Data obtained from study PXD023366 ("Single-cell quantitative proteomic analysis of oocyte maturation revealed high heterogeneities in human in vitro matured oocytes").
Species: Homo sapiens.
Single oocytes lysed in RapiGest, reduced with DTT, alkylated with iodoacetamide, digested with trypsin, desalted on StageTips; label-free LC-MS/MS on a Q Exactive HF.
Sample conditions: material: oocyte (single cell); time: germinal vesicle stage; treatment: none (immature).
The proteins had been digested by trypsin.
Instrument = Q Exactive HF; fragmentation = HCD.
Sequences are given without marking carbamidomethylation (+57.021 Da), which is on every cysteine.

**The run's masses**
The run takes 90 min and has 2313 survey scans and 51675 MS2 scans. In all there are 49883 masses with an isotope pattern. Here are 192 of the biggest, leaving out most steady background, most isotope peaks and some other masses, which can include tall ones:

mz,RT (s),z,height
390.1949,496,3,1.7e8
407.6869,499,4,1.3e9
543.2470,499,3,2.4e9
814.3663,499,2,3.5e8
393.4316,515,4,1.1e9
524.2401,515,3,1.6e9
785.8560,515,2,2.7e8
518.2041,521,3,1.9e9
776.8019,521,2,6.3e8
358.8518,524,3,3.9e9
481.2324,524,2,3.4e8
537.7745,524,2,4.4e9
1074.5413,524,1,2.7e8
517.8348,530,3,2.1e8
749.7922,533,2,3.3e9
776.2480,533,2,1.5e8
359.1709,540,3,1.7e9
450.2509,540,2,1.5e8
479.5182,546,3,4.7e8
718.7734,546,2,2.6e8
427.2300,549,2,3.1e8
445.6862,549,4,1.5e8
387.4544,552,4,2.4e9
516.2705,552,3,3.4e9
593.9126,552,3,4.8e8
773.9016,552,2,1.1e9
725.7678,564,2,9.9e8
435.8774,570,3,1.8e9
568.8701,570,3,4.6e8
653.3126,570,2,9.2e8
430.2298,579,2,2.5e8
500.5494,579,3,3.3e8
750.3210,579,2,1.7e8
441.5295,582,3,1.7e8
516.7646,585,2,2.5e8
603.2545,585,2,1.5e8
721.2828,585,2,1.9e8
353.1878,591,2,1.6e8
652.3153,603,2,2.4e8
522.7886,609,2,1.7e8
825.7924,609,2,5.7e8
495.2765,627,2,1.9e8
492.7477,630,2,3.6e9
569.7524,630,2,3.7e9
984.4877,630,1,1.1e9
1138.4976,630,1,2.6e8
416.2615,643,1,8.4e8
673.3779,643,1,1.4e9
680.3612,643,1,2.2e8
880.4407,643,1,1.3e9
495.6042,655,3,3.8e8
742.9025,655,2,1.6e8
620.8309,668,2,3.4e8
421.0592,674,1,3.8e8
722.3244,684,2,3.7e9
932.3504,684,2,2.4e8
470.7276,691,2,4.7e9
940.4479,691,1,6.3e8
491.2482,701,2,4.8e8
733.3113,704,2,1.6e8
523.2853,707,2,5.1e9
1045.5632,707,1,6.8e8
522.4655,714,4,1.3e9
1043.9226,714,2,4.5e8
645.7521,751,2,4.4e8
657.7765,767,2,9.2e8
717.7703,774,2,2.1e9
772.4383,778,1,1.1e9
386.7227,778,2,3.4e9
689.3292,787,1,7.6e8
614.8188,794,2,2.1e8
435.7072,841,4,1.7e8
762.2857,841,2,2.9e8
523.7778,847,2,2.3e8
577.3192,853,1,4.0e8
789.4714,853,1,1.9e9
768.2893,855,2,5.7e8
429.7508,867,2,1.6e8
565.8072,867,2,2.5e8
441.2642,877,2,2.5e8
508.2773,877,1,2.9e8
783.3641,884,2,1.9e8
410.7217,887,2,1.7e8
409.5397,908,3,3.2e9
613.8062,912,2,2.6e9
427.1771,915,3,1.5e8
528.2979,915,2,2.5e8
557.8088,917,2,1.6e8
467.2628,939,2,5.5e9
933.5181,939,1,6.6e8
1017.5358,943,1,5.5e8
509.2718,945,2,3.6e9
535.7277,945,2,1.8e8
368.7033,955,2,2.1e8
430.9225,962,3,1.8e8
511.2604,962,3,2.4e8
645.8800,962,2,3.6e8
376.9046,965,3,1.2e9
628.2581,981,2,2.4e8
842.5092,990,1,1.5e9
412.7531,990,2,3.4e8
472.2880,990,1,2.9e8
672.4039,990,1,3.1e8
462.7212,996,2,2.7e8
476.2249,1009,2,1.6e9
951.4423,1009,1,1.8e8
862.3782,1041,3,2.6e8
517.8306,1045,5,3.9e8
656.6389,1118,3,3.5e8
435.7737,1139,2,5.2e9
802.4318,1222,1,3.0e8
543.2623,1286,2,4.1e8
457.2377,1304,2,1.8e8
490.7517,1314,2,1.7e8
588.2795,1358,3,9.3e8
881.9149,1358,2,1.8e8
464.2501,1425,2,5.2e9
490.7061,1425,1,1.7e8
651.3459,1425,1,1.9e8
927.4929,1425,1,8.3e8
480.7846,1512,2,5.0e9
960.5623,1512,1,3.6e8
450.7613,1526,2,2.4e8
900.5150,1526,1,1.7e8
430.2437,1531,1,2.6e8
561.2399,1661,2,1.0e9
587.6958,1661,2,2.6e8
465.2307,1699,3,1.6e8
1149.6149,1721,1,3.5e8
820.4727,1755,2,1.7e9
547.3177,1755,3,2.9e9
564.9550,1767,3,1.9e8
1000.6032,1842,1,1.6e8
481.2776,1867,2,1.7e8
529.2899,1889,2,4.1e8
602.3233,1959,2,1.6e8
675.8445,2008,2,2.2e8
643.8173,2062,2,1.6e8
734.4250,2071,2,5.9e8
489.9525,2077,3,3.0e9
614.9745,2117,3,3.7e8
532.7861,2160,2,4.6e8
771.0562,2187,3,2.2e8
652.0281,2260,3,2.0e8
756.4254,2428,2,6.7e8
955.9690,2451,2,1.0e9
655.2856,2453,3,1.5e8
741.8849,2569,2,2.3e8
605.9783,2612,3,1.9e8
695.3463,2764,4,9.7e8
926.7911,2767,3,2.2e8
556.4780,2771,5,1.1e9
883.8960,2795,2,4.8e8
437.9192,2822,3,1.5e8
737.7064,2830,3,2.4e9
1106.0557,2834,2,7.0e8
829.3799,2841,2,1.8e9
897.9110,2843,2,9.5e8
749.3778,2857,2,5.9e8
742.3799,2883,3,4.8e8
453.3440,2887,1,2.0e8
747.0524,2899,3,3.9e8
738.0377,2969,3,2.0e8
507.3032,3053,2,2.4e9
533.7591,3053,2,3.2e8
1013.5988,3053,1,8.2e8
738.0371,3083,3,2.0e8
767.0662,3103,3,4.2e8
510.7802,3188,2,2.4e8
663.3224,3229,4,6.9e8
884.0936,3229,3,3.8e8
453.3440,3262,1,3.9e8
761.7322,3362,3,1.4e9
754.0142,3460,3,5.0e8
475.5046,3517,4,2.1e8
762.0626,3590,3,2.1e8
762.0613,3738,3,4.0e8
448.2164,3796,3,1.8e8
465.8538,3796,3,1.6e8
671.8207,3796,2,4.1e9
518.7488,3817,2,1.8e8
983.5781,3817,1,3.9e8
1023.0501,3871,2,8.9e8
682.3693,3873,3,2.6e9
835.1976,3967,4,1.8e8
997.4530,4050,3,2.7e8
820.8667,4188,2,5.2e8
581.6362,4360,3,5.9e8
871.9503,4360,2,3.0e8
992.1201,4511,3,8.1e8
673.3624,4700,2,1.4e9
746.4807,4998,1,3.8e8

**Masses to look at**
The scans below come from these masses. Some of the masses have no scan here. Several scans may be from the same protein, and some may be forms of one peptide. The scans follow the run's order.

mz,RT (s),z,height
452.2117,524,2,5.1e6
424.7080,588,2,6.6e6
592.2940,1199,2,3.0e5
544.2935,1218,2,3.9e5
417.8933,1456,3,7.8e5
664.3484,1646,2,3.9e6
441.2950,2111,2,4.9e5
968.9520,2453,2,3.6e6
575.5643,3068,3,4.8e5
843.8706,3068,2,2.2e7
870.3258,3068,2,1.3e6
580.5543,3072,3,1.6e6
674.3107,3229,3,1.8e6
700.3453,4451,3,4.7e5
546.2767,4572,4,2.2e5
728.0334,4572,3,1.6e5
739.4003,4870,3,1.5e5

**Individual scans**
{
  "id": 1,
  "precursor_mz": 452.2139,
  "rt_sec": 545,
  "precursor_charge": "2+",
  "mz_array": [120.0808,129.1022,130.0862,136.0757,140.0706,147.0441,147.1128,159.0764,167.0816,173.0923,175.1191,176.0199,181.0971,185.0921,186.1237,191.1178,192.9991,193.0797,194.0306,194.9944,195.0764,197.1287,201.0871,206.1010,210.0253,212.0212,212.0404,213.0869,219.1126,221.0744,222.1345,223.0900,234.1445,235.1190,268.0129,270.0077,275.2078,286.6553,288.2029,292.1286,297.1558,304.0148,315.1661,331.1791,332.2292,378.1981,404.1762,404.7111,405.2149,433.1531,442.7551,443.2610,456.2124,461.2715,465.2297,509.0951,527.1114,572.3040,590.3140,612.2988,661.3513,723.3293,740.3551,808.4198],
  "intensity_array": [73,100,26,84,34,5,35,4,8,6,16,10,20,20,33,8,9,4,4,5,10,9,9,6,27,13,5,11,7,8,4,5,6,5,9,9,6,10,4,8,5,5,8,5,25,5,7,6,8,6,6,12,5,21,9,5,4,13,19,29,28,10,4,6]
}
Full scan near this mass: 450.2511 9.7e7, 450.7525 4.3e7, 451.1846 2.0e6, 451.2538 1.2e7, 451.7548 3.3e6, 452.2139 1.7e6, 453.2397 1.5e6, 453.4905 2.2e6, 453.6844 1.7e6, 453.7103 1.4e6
Labelled peaks:
  147.11 y1 +K
  234.14 y2 +S
  378.20 y4 +GS
  465.23 y5 +S
  612.30 y6 +F
  740.36 y7 +Q
  292.13 b2 +YQ
  129.10 y1-H2O
  130.09 y1-NH3
  723.33 y7-NH3
  120.08 immonium F
  136.08 immonium Y
Best match: YQFSGSSK [99%]
Source protein: von Willebrand factor A domain-containing protein 5A (VWA5A, O00534)

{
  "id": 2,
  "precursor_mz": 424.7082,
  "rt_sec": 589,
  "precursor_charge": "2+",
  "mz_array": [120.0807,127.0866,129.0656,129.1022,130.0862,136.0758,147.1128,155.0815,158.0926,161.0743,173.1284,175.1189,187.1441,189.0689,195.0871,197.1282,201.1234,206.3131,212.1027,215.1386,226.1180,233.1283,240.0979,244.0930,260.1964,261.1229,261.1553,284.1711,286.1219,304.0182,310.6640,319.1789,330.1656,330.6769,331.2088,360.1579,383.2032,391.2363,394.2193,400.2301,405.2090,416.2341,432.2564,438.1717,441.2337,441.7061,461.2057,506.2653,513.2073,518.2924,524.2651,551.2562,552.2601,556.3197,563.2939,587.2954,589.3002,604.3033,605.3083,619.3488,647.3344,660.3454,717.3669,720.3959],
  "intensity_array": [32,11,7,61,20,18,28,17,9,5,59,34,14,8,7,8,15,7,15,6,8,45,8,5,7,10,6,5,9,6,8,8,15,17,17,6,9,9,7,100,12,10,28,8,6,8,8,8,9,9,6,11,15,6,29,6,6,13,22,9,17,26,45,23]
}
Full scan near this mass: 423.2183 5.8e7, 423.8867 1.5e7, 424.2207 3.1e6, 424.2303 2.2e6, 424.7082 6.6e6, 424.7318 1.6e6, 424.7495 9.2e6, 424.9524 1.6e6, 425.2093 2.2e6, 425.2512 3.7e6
Labelled peaks:
  175.12 y1 +R
  400.23 y3 +PQ
  563.29 y4 +Y
  660.35 y5 +P
  330.68 y5²⁺
  717.37 y6 +G
  189.07 b2 +MG
  286.12 b3 +P
  158.09 y1-NH3
  383.20 y3-NH3
  161.07 a2
  136.08 immonium Y
Best match: MGPYPQR [99%]
Source protein: Hypoxia up-regulated protein 1 (HYOU1, Q9Y4L1)

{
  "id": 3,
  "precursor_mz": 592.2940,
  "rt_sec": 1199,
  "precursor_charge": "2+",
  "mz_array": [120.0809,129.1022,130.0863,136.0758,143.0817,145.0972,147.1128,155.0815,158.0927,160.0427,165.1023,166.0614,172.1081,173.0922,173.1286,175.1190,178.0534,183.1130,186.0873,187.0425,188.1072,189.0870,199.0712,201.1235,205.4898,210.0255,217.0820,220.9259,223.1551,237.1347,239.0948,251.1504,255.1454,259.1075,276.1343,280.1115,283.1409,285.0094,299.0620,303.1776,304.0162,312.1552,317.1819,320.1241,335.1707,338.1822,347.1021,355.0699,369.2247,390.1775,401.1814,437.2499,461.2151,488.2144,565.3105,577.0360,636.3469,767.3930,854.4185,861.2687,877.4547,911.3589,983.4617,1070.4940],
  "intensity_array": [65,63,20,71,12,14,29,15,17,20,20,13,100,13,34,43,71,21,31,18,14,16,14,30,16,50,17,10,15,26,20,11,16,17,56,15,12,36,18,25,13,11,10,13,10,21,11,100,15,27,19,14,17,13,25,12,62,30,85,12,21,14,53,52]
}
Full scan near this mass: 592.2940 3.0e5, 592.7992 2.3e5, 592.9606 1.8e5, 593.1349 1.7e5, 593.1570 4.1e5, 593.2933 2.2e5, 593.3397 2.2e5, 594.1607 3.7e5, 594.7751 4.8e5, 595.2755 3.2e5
Labelled peaks:
  175.12 y1 +R
  338.18 y2 +Y
  437.25 y3 +V
  565.31 y4 +Q
  636.35 y5 +A
  767.39 y6 +M
  854.42 y7 +S
  983.46 y8 +E
  1070.49 y9 +S
  201.12 b2 +LS
  158.09 y1-NH3
  183.11 b2-H2O
  312.16 b3-H2O
  173.13 a2
  136.08 immonium Y
Best match: LSESMAQVYR [99%]
Source protein: Tudor domain-containing protein 6 (TDRD6, O60522)

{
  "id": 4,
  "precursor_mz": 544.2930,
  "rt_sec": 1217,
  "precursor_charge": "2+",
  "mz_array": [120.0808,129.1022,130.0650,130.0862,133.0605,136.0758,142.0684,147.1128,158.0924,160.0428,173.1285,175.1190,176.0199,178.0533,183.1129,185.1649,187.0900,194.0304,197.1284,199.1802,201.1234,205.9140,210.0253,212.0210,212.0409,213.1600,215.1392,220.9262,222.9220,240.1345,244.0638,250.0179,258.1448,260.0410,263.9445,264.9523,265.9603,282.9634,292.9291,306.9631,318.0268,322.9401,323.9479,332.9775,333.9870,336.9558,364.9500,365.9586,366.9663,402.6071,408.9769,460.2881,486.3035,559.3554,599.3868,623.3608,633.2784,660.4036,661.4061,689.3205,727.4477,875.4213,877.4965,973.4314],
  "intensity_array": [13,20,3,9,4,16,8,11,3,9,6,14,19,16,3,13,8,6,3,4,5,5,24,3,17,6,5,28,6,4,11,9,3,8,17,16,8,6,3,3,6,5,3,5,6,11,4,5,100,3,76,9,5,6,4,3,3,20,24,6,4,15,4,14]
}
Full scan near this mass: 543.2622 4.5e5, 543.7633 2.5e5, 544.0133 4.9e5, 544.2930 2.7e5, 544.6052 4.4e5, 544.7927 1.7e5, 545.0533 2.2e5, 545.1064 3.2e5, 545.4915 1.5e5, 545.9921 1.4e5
Labelled peaks:
  175.12 y1 +R
  689.32 y6
  875.42 y8 +SV
  213.16 b2 +VL
  158.09 y1-NH3
  185.16 a2
Best match: VLSVNGDLDR [40%] or anything else [60%]
Source protein: DNA polymerase subunit gamma-2 (POLG2, Q9UHN1), if the peptide is right

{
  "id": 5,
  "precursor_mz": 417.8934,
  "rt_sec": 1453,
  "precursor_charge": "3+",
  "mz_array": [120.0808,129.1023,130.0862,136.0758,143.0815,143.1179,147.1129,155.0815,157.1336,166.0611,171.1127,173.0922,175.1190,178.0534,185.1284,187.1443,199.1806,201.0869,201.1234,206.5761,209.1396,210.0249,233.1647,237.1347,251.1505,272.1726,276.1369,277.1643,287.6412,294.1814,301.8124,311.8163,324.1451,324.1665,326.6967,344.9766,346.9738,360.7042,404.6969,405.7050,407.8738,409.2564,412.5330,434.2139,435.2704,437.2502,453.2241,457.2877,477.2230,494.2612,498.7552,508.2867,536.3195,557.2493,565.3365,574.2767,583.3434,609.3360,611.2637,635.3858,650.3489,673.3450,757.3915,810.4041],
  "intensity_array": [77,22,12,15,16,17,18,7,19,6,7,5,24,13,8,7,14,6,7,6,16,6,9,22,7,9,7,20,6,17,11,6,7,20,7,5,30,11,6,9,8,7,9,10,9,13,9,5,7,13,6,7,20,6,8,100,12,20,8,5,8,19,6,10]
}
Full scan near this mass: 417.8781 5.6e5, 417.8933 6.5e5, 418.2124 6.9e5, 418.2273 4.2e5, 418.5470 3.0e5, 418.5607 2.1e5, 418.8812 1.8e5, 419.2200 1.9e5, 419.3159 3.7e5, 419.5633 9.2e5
Labelled peaks:
  175.12 y1 +R
  477.22 y4 +GMN
  574.28 y5 +P
  287.64 y5²⁺
  673.35 y6 +V
  810.40 y7 +H
  405.71 y7²⁺
  498.76 y9²⁺ +SV
  143.08 b2 +AA
  557.25 y5-NH3
  324.17 internal SVH
  437.25 internal LSVH
Best match: AALSVHVPGMNR [99%]
Source protein: Lysine-specific histone demethylase 2 (KDM1B, Q8NB78)

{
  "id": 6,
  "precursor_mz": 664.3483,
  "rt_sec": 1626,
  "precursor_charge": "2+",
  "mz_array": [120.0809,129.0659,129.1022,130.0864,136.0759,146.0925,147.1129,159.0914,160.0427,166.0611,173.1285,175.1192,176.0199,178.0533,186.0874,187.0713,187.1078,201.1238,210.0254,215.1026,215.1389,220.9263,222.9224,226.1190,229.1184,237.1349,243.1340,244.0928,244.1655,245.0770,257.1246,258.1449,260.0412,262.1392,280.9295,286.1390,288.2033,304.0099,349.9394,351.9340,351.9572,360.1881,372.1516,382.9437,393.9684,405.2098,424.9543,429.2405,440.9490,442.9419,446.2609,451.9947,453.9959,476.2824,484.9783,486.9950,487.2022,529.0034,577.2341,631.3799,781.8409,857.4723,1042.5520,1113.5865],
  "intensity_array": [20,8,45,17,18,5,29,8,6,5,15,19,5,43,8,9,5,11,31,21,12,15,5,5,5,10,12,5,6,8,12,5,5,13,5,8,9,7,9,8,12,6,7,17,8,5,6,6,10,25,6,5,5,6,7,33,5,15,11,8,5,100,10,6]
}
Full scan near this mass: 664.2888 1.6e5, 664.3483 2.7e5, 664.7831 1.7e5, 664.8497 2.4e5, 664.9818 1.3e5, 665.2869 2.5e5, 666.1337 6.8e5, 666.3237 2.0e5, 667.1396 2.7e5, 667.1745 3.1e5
Labelled peaks:
  175.12 y1 +R
  405.21 y3 +TE
  631.38 y5 +LL
  857.47 y7 +PE
  429.24 y7²⁺
  1042.55 y9 +GQ
  1113.59 y10 +A
  215.10 b2 +VD
  286.14 b3 +A
  187.11 a2
  258.14 a3
  244.09 internal DAG
  257.12 internal AGQ
  372.15 internal DAGQ
Best match: VDAGQPELLTER [99%]
Source protein: DNA polymerase subunit gamma-2 (POLG2, Q9UHN1)

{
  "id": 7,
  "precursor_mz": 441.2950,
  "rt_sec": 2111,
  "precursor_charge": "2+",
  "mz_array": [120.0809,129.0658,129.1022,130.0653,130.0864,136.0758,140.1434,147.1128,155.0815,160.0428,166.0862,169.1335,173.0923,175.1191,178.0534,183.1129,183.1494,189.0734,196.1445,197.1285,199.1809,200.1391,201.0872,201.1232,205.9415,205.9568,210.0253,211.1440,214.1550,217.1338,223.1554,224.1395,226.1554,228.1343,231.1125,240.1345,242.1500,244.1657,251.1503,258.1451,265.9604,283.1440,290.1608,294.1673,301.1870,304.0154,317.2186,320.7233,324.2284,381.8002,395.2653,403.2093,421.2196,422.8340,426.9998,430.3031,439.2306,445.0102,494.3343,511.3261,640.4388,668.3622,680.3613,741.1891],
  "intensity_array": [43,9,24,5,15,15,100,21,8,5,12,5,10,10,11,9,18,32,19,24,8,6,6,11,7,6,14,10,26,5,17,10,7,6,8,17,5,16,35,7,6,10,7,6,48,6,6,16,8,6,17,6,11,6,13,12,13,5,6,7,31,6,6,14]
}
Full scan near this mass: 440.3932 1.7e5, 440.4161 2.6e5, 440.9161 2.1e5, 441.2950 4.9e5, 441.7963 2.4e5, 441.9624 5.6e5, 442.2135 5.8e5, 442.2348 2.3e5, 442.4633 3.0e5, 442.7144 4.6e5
Labelled peaks:
  147.11 y1 +K
  317.22 y3 +AV
  430.30 y4 +L
  640.44 y6 +PI
  320.72 y6²⁺
  242.15 b2 +QL
  129.10 y1-H2O
  130.09 y1-NH3
  224.14 b2-H2O
  214.16 a2
Best match: QLPILAVK [95%]
Source protein: Tudor domain-containing protein 6 (TDRD6, O60522)

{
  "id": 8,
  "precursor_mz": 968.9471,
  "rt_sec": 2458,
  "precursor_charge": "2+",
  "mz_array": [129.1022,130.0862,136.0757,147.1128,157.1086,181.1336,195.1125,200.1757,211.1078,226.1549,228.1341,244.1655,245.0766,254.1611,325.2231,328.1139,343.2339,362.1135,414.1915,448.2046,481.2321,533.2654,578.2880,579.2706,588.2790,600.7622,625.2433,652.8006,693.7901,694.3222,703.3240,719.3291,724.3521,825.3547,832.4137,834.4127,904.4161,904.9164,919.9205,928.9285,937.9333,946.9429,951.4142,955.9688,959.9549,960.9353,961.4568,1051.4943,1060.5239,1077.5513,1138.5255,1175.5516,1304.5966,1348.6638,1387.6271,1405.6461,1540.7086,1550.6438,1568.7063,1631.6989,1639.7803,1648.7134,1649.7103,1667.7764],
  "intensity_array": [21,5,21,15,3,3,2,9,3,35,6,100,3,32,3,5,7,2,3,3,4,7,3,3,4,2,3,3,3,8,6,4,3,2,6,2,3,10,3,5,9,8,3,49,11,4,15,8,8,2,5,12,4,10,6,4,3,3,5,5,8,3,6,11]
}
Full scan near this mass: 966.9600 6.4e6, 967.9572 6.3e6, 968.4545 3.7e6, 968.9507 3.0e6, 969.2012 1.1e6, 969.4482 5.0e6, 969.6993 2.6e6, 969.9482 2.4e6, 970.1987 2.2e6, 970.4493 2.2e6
Labelled peaks:
  147.11 y1 +K
  448.20 y4 +GED
  724.35 y6 +YL
  1051.49 y9 +PTE
  1138.53 y10 +S
  1348.66 y12 +PL
  228.13 b2 +VQ
  129.10 y1-H2O
  130.09 y1-NH3
  211.11 b2-NH3
  959.95 precursor-H2O²⁺
  136.08 immonium Y
Best match: VQSNCPLSPTEYLGEDK [90%]
Source protein: von Willebrand factor A domain-containing protein 5A (VWA5A, O00534)

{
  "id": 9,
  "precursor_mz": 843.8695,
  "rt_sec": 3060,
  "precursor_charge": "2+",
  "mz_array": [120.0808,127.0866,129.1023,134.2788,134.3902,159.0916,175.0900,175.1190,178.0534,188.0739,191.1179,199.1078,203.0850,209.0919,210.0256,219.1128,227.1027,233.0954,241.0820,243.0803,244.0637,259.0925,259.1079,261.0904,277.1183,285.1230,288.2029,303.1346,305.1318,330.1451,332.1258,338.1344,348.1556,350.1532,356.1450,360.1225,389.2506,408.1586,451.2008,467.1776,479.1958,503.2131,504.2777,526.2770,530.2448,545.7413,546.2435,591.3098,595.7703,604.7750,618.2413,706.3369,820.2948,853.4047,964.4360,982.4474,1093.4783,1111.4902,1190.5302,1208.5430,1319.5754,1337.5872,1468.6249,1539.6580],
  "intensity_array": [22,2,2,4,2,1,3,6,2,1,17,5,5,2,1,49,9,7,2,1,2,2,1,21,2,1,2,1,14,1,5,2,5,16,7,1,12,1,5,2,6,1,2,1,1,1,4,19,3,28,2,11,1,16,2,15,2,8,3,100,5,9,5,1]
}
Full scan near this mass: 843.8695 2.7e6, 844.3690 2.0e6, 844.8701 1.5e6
Labelled peaks:
  175.12 y1 +R
  288.20 y2 +L
  389.25 y3 +T
  504.28 y4 +D
  591.31 y5 +S
  706.34 y6 +D
  853.40 y7 +F
  982.45 y8 +E
  1111.49 y9 +E
  1208.54 y10 +P
  604.78 y10²⁺
  1337.59 y11 +E
  1468.62 y12 +M
  1539.66 y13 +A
  219.11 b2 +FA
  350.15 b3 +M
  479.20 b4 +E
  964.44 y8-H2O
  1093.48 y9-H2O
  1190.53 y10-H2O
  595.77 y10-H2O²⁺
  1319.58 y11-H2O
  191.12 a2
  451.20 a4
  175.09 internal AM-CO
  199.11 internal EP-CO
  203.09 internal AM
  209.09 internal EP-H2O
  227.10 internal EP
  233.10 internal ME-CO
  241.08 internal EE-H2O
  243.08 internal ME-H2O
  259.09 internal EE
  259.11 internal EF-H2O
  261.09 internal ME
  277.12 internal EF
  332.13 internal AME
  338.13 internal EPE-H2O
  356.15 internal EPE
  503.21 internal PEEF
  618.24 internal PEEFD
  120.08 immonium F
Best match: FAMEPEEFDSDTLR [99%]
Source protein: Protein disulfide-isomerase A4 (PDIA4, P13667)

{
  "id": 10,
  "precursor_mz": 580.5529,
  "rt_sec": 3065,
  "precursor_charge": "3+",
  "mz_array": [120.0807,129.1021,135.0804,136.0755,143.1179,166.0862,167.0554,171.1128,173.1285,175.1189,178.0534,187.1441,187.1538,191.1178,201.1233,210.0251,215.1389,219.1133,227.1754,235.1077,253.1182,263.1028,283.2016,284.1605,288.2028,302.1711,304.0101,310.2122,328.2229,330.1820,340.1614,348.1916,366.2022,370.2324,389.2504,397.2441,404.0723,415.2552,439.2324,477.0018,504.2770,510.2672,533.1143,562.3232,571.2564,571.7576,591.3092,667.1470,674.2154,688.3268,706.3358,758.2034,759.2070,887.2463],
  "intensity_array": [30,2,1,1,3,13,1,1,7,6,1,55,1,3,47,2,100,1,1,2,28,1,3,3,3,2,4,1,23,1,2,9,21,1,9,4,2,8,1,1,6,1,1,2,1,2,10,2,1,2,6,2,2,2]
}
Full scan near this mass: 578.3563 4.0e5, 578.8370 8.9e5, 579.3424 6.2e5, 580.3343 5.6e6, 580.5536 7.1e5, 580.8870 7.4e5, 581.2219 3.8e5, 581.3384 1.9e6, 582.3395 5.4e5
Compared with scan 9, the neutral mass is about 52.91 Da heavier. The peaks in common include that scan's b2, y1, y2, y3, y4, y5 and y6.
Labelled peaks:
  175.12 y1 +R
  288.20 y2 +L
  389.25 y3 +T
  504.28 y4 +D
  591.31 y5 +S
  706.34 y6 +D
  219.11 b2 +FA
  758.20 b6
  887.25 b7 +E
  688.33 y6-H2O
  191.12 a2
  120.08 immonium F
Best match: FAMEPEEFDSDTLR plus an iron(III) ion in place of three protons (+52.911 Da), site not determined [75%] or anything else [25%]
Source protein: Protein disulfide-isomerase A4 (PDIA4, P13667), if the peptide is right

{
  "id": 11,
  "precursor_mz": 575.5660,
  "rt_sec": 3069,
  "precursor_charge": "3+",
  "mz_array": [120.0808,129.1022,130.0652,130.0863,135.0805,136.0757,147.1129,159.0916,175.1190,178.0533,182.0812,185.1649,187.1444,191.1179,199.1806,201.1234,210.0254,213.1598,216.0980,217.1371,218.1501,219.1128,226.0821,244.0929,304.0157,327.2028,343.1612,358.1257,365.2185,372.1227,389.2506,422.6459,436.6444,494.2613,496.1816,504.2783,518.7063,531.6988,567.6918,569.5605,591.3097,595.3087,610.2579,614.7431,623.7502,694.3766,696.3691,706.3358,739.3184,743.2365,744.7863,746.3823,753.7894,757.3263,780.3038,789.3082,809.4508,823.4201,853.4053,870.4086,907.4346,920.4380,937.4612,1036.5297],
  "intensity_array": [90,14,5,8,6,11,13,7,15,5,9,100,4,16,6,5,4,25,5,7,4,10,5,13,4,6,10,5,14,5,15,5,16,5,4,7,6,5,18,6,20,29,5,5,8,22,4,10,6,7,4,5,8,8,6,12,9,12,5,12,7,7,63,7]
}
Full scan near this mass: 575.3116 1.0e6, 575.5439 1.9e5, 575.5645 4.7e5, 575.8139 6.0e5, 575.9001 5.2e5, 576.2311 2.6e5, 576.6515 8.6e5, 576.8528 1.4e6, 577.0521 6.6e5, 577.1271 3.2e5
Against scan 9, the neutral mass is about 37.95 Da heavier. Shared peaks include that scan's b2, y1, y3, y4, y5, y6 and y7. Shifted by that mass, divided by the ion's charge: that scan's y10²⁺ to 623.75.
Labelled peaks:
  175.12 y1 +R
  389.25 y3 +TL
  504.28 y4 +D
  591.31 y5 +S
  706.34 y6 +D
  853.41 y7 +F
  623.75 y10²⁺ +PE(+37.95)E
  753.79 y12²⁺ +ME
  789.31 y13²⁺ +A
  219.11 b2 +FA
  743.24 b6
  614.74 y10-H2O²⁺
  744.79 y12-H2O²⁺
  780.30 y13-H2O²⁺
  191.12 a2
  569.56 precursor-H2O³⁺
  120.08 immonium F
Best match: FAMEPEEFDSDTLR, carrying a calcium ion in place of two protons (+37.947 Da) at an undetermined site [90%]
Source protein: Protein disulfide-isomerase A4 (PDIA4, P13667)

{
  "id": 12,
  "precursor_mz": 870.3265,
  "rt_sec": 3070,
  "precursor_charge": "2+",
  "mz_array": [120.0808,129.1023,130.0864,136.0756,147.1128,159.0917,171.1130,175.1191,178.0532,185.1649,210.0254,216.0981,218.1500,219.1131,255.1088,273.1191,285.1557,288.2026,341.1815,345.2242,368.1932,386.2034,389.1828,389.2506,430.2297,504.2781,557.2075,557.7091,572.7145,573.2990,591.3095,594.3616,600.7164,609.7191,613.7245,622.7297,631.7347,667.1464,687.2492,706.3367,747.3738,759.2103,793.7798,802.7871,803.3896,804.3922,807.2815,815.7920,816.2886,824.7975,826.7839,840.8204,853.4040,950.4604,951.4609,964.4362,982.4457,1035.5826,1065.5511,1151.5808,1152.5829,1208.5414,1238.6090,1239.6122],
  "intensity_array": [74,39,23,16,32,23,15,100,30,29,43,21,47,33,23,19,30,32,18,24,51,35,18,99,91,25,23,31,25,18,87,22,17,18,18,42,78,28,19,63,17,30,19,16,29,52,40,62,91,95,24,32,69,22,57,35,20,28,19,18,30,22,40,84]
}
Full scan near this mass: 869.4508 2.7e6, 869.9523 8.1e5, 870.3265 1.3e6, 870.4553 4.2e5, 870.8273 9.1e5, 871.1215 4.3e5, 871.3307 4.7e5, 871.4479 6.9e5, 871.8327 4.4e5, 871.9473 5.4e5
Compared with scan 9, this peptide measures about 52.91 Da heavier. Recurring here: scan 9's y2, y3, y4, y5, y6, y7, y8 and y10.
Labelled peaks:
  175.12 y1 +R
  288.20 y2 +L
  389.25 y3 +T
  504.28 y4 +D
  591.31 y5 +S
  706.34 y6 +D
  853.40 y7 +F
  982.45 y8 +E
  1208.54 y10 +PE
  219.11 b2 +FA
  573.30 y5-H2O
  964.44 y8-H2O
  120.08 immonium F
Best match: FAMEPEEFDSDTLR plus an iron(III) ion in place of three protons (+52.911 Da), site not determined [90%]
Source protein: Protein disulfide-isomerase A4 (PDIA4, P13667)

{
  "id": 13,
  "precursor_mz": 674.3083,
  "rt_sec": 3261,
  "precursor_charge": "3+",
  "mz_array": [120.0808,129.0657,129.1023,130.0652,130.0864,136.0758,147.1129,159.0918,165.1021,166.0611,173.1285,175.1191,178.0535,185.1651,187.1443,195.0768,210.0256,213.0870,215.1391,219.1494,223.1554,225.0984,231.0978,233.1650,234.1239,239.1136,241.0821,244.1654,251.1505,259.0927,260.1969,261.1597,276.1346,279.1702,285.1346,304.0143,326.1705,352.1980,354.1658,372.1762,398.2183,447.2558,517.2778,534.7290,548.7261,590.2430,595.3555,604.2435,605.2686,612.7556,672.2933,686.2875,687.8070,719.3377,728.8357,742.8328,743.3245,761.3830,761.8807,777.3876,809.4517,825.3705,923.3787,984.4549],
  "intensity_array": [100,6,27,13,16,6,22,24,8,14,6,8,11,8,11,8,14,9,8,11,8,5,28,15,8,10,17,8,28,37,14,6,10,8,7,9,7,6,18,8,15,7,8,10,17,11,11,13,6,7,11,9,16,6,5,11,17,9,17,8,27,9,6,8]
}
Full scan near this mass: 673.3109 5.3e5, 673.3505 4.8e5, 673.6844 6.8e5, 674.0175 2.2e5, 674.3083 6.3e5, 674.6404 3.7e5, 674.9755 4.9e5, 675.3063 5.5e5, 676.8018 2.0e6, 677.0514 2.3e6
Labelled peaks:
  279.17 y2 +IF
  517.28 y4 +TH
  719.34 y6 +SD
  984.45 y8 +HQ
  687.81 y12²⁺
  825.37 y14²⁺ +FQ
  259.09 b2 +EE
  372.18 b3 +L
  261.16 y2-H2O
  398.22 y3-H2O
  742.83 y13-H2O²⁺
  743.32 y13-NH3²⁺
  241.08 b2-H2O
  354.17 b3-H2O
  231.10 a2
  352.20 internal THI
  120.08 immonium F
Best match: EELFQGDAFHQSDTHIF [90%]
Source protein: Glucose-6-phosphate 1-dehydrogenase (G6PD, P11413)

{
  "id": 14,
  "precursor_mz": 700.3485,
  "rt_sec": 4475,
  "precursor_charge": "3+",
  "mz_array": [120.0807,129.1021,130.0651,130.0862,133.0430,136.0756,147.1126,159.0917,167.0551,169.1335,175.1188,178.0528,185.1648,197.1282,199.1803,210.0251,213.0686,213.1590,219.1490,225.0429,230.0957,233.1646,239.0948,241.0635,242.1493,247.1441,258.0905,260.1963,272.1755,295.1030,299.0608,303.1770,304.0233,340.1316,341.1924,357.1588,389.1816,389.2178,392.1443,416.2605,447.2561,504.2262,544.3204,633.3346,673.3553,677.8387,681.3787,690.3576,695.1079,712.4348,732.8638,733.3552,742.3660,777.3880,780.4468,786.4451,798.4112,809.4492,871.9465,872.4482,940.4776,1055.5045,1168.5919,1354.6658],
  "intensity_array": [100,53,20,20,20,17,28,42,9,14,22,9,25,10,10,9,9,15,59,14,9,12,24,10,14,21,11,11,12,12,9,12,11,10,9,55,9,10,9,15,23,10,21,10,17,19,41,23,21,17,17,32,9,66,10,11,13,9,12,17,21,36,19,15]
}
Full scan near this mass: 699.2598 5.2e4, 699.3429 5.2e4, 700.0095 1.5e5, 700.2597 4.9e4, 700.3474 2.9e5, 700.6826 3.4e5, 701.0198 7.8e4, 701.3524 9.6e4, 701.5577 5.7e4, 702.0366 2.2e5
Labelled peaks:
  175.12 y1 +R
  303.18 y2 +Q
  416.26 y3 +L
  544.32 y4 +Q
  681.38 y5 +H
  341.19 y5²⁺
  780.45 y6 +V
  940.48 y7 +C
  1055.50 y8 +D
  1168.59 y9 +L
  1354.67 y10 +W
  677.84 y10²⁺
  798.41 y12²⁺ +LQ
  871.95 y13²⁺ +F
  258.09 b2 +CP
  357.16 b3 +V
  504.23 b4 +F
  732.86 y11-H2O²⁺
  733.36 y11-NH3²⁺
  133.04 a1
  230.10 a2
  169.13 internal PV-CO
  197.13 internal PV
  219.15 internal VF-CO
  242.15 internal LQ
  247.14 internal VF
  389.22 internal FLQ
  120.08 immonium F
  159.09 immonium W
  872.45 y13²⁺ isotope
Best match: CPVFLQWLDCVHQLQR [99%]
Source protein: Phosphatidylinositol-3,5-bisphosphate 3-phosphatase MTMR3 (MTMR3, Q13615)

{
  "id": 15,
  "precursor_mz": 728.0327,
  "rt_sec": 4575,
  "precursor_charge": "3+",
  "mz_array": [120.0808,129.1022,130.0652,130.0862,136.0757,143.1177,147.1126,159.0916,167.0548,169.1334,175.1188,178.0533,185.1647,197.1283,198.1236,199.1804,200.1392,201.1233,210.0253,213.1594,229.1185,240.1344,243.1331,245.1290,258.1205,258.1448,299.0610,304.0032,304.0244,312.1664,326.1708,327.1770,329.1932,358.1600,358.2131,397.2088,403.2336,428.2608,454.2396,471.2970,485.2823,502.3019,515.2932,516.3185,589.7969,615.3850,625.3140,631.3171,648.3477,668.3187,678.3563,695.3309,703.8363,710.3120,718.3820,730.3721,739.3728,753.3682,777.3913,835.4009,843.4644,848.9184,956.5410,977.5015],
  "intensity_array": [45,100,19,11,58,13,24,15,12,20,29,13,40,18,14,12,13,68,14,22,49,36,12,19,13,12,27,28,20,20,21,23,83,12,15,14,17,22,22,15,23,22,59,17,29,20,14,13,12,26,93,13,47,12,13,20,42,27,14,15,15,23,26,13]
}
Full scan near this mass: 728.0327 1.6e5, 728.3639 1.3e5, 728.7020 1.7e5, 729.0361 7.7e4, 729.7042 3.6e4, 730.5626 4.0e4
Labelled peaks:
  175.12 y1 +R
  329.19 y3 +PG
  428.26 y4 +V
  515.29 y5 +S
  678.36 y6 +Y
  848.92 y15²⁺
  229.12 b2 +DL
  358.16 b3 +E
  730.37 b6 +KPF
  843.46 b7 +L
  956.54 b8 +L
  312.17 y3-NH3
  201.12 a2
  358.21 internal PFL
  471.30 internal PFLL
  120.08 immonium F
  136.08 immonium Y
Best match: DLEKPFLLPVEAVYSVPGR plus an iron(III) ion in place of three protons (+52.911 Da), site not determined [90%]
Source protein: Elongation factor Tu, mitochondrial (TUFM, P49411)

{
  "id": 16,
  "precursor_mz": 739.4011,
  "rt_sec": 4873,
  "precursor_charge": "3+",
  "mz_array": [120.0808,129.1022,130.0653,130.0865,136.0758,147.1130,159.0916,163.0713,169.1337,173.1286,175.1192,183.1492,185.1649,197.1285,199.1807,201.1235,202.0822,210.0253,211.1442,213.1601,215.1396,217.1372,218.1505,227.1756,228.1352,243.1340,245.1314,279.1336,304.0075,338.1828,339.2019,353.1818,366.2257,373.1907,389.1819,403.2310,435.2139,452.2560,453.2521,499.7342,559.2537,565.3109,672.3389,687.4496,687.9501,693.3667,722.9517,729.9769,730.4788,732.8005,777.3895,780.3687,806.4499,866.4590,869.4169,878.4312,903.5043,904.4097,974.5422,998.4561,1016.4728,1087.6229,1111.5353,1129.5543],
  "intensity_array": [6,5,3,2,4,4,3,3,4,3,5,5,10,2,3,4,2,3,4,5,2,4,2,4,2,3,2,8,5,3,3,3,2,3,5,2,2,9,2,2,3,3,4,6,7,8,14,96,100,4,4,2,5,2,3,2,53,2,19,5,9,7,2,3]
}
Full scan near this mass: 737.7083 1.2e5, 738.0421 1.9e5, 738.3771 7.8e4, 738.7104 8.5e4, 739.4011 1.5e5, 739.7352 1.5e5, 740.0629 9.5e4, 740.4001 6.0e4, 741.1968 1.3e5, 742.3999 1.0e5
Labelled peaks:
  175.12 y1 +R
  338.18 y2 +Y
  565.31 y4 +NI
  693.37 y5 +Q
  806.45 y6 +L
  903.50 y7 +P
  452.26 y7²⁺
  974.54 y8 +A
  1087.62 y9 +L
  245.13 b2 +LM
  373.19 b3 +Q
  559.25 b5 +AD
  672.34 b6 +L
  1016.47 b10
  1129.55 b11 +I
  869.42 b9-H2O
  998.46 b10-H2O
  1111.54 b11-H2O
  217.14 a2
  228.14 internal LGG
  339.20 internal PLQ
  136.08 immonium Y
Best match: LMQADLGGTEILAPLQNIYR [99%]
Source protein: von Willebrand factor A domain-containing protein 5A (VWA5A, O00534)

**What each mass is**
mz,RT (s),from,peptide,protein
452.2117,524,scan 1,YQFSGSSK,VWA5A
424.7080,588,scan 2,MGPYPQR,HYOU1
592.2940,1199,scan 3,LSESMAQVYR,TDRD6
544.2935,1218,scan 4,VLSVNGDLDR (only a guess),"POLG2, if the peptide is right"
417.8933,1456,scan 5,AALSVHVPGMNR,KDM1B
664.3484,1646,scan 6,VDAGQPELLTER,POLG2
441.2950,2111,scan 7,QLPILAVK,TDRD6
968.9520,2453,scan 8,VQSNCPLSPTEYLGEDK,VWA5A
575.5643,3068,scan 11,"FAMEPEEFDSDTLR, carrying a calcium ion in place of two protons (+37.947 Da) at an undetermined site",PDIA4
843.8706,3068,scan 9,FAMEPEEFDSDTLR,PDIA4
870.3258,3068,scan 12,FAMEPEEFDSDTLR with an iron(III) ion in place of three protons (+52.911 Da); the site is not settled,PDIA4
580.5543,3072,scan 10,FAMEPEEFDSDTLR with an iron(III) ion in place of three protons (+52.911 Da); the site is not settled (uncertain),"PDIA4, if the peptide is right"
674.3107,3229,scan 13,EELFQGDAFHQSDTHIF,G6PD
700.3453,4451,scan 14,CPVFLQWLDCVHQLQR,MTMR3
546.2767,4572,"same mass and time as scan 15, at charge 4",DLEKPFLLPVEAVYSVPGR with an iron(III) ion in place of three protons (+52.911 Da) (unlocalised),TUFM
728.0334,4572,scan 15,"DLEKPFLLPVEAVYSVPGR and an iron(III) ion in place of three protons (+52.911 Da), position not fixed by the fragments",TUFM
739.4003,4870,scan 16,LMQADLGGTEILAPLQNIYR,VWA5A

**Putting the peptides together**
- Scans 1, 8 and 16: 3 peptides of von Willebrand factor A domain-containing protein 5A (VWA5A, O00534). These scans cover residues 153-160, 195-211 and 359-378 of its 786 residues.
- Scans 3 and 7: 2 peptides of Tudor domain-containing protein 6 (TDRD6, O60522). These scans cover residues 279-288 and 592-599 of its 2096 residues.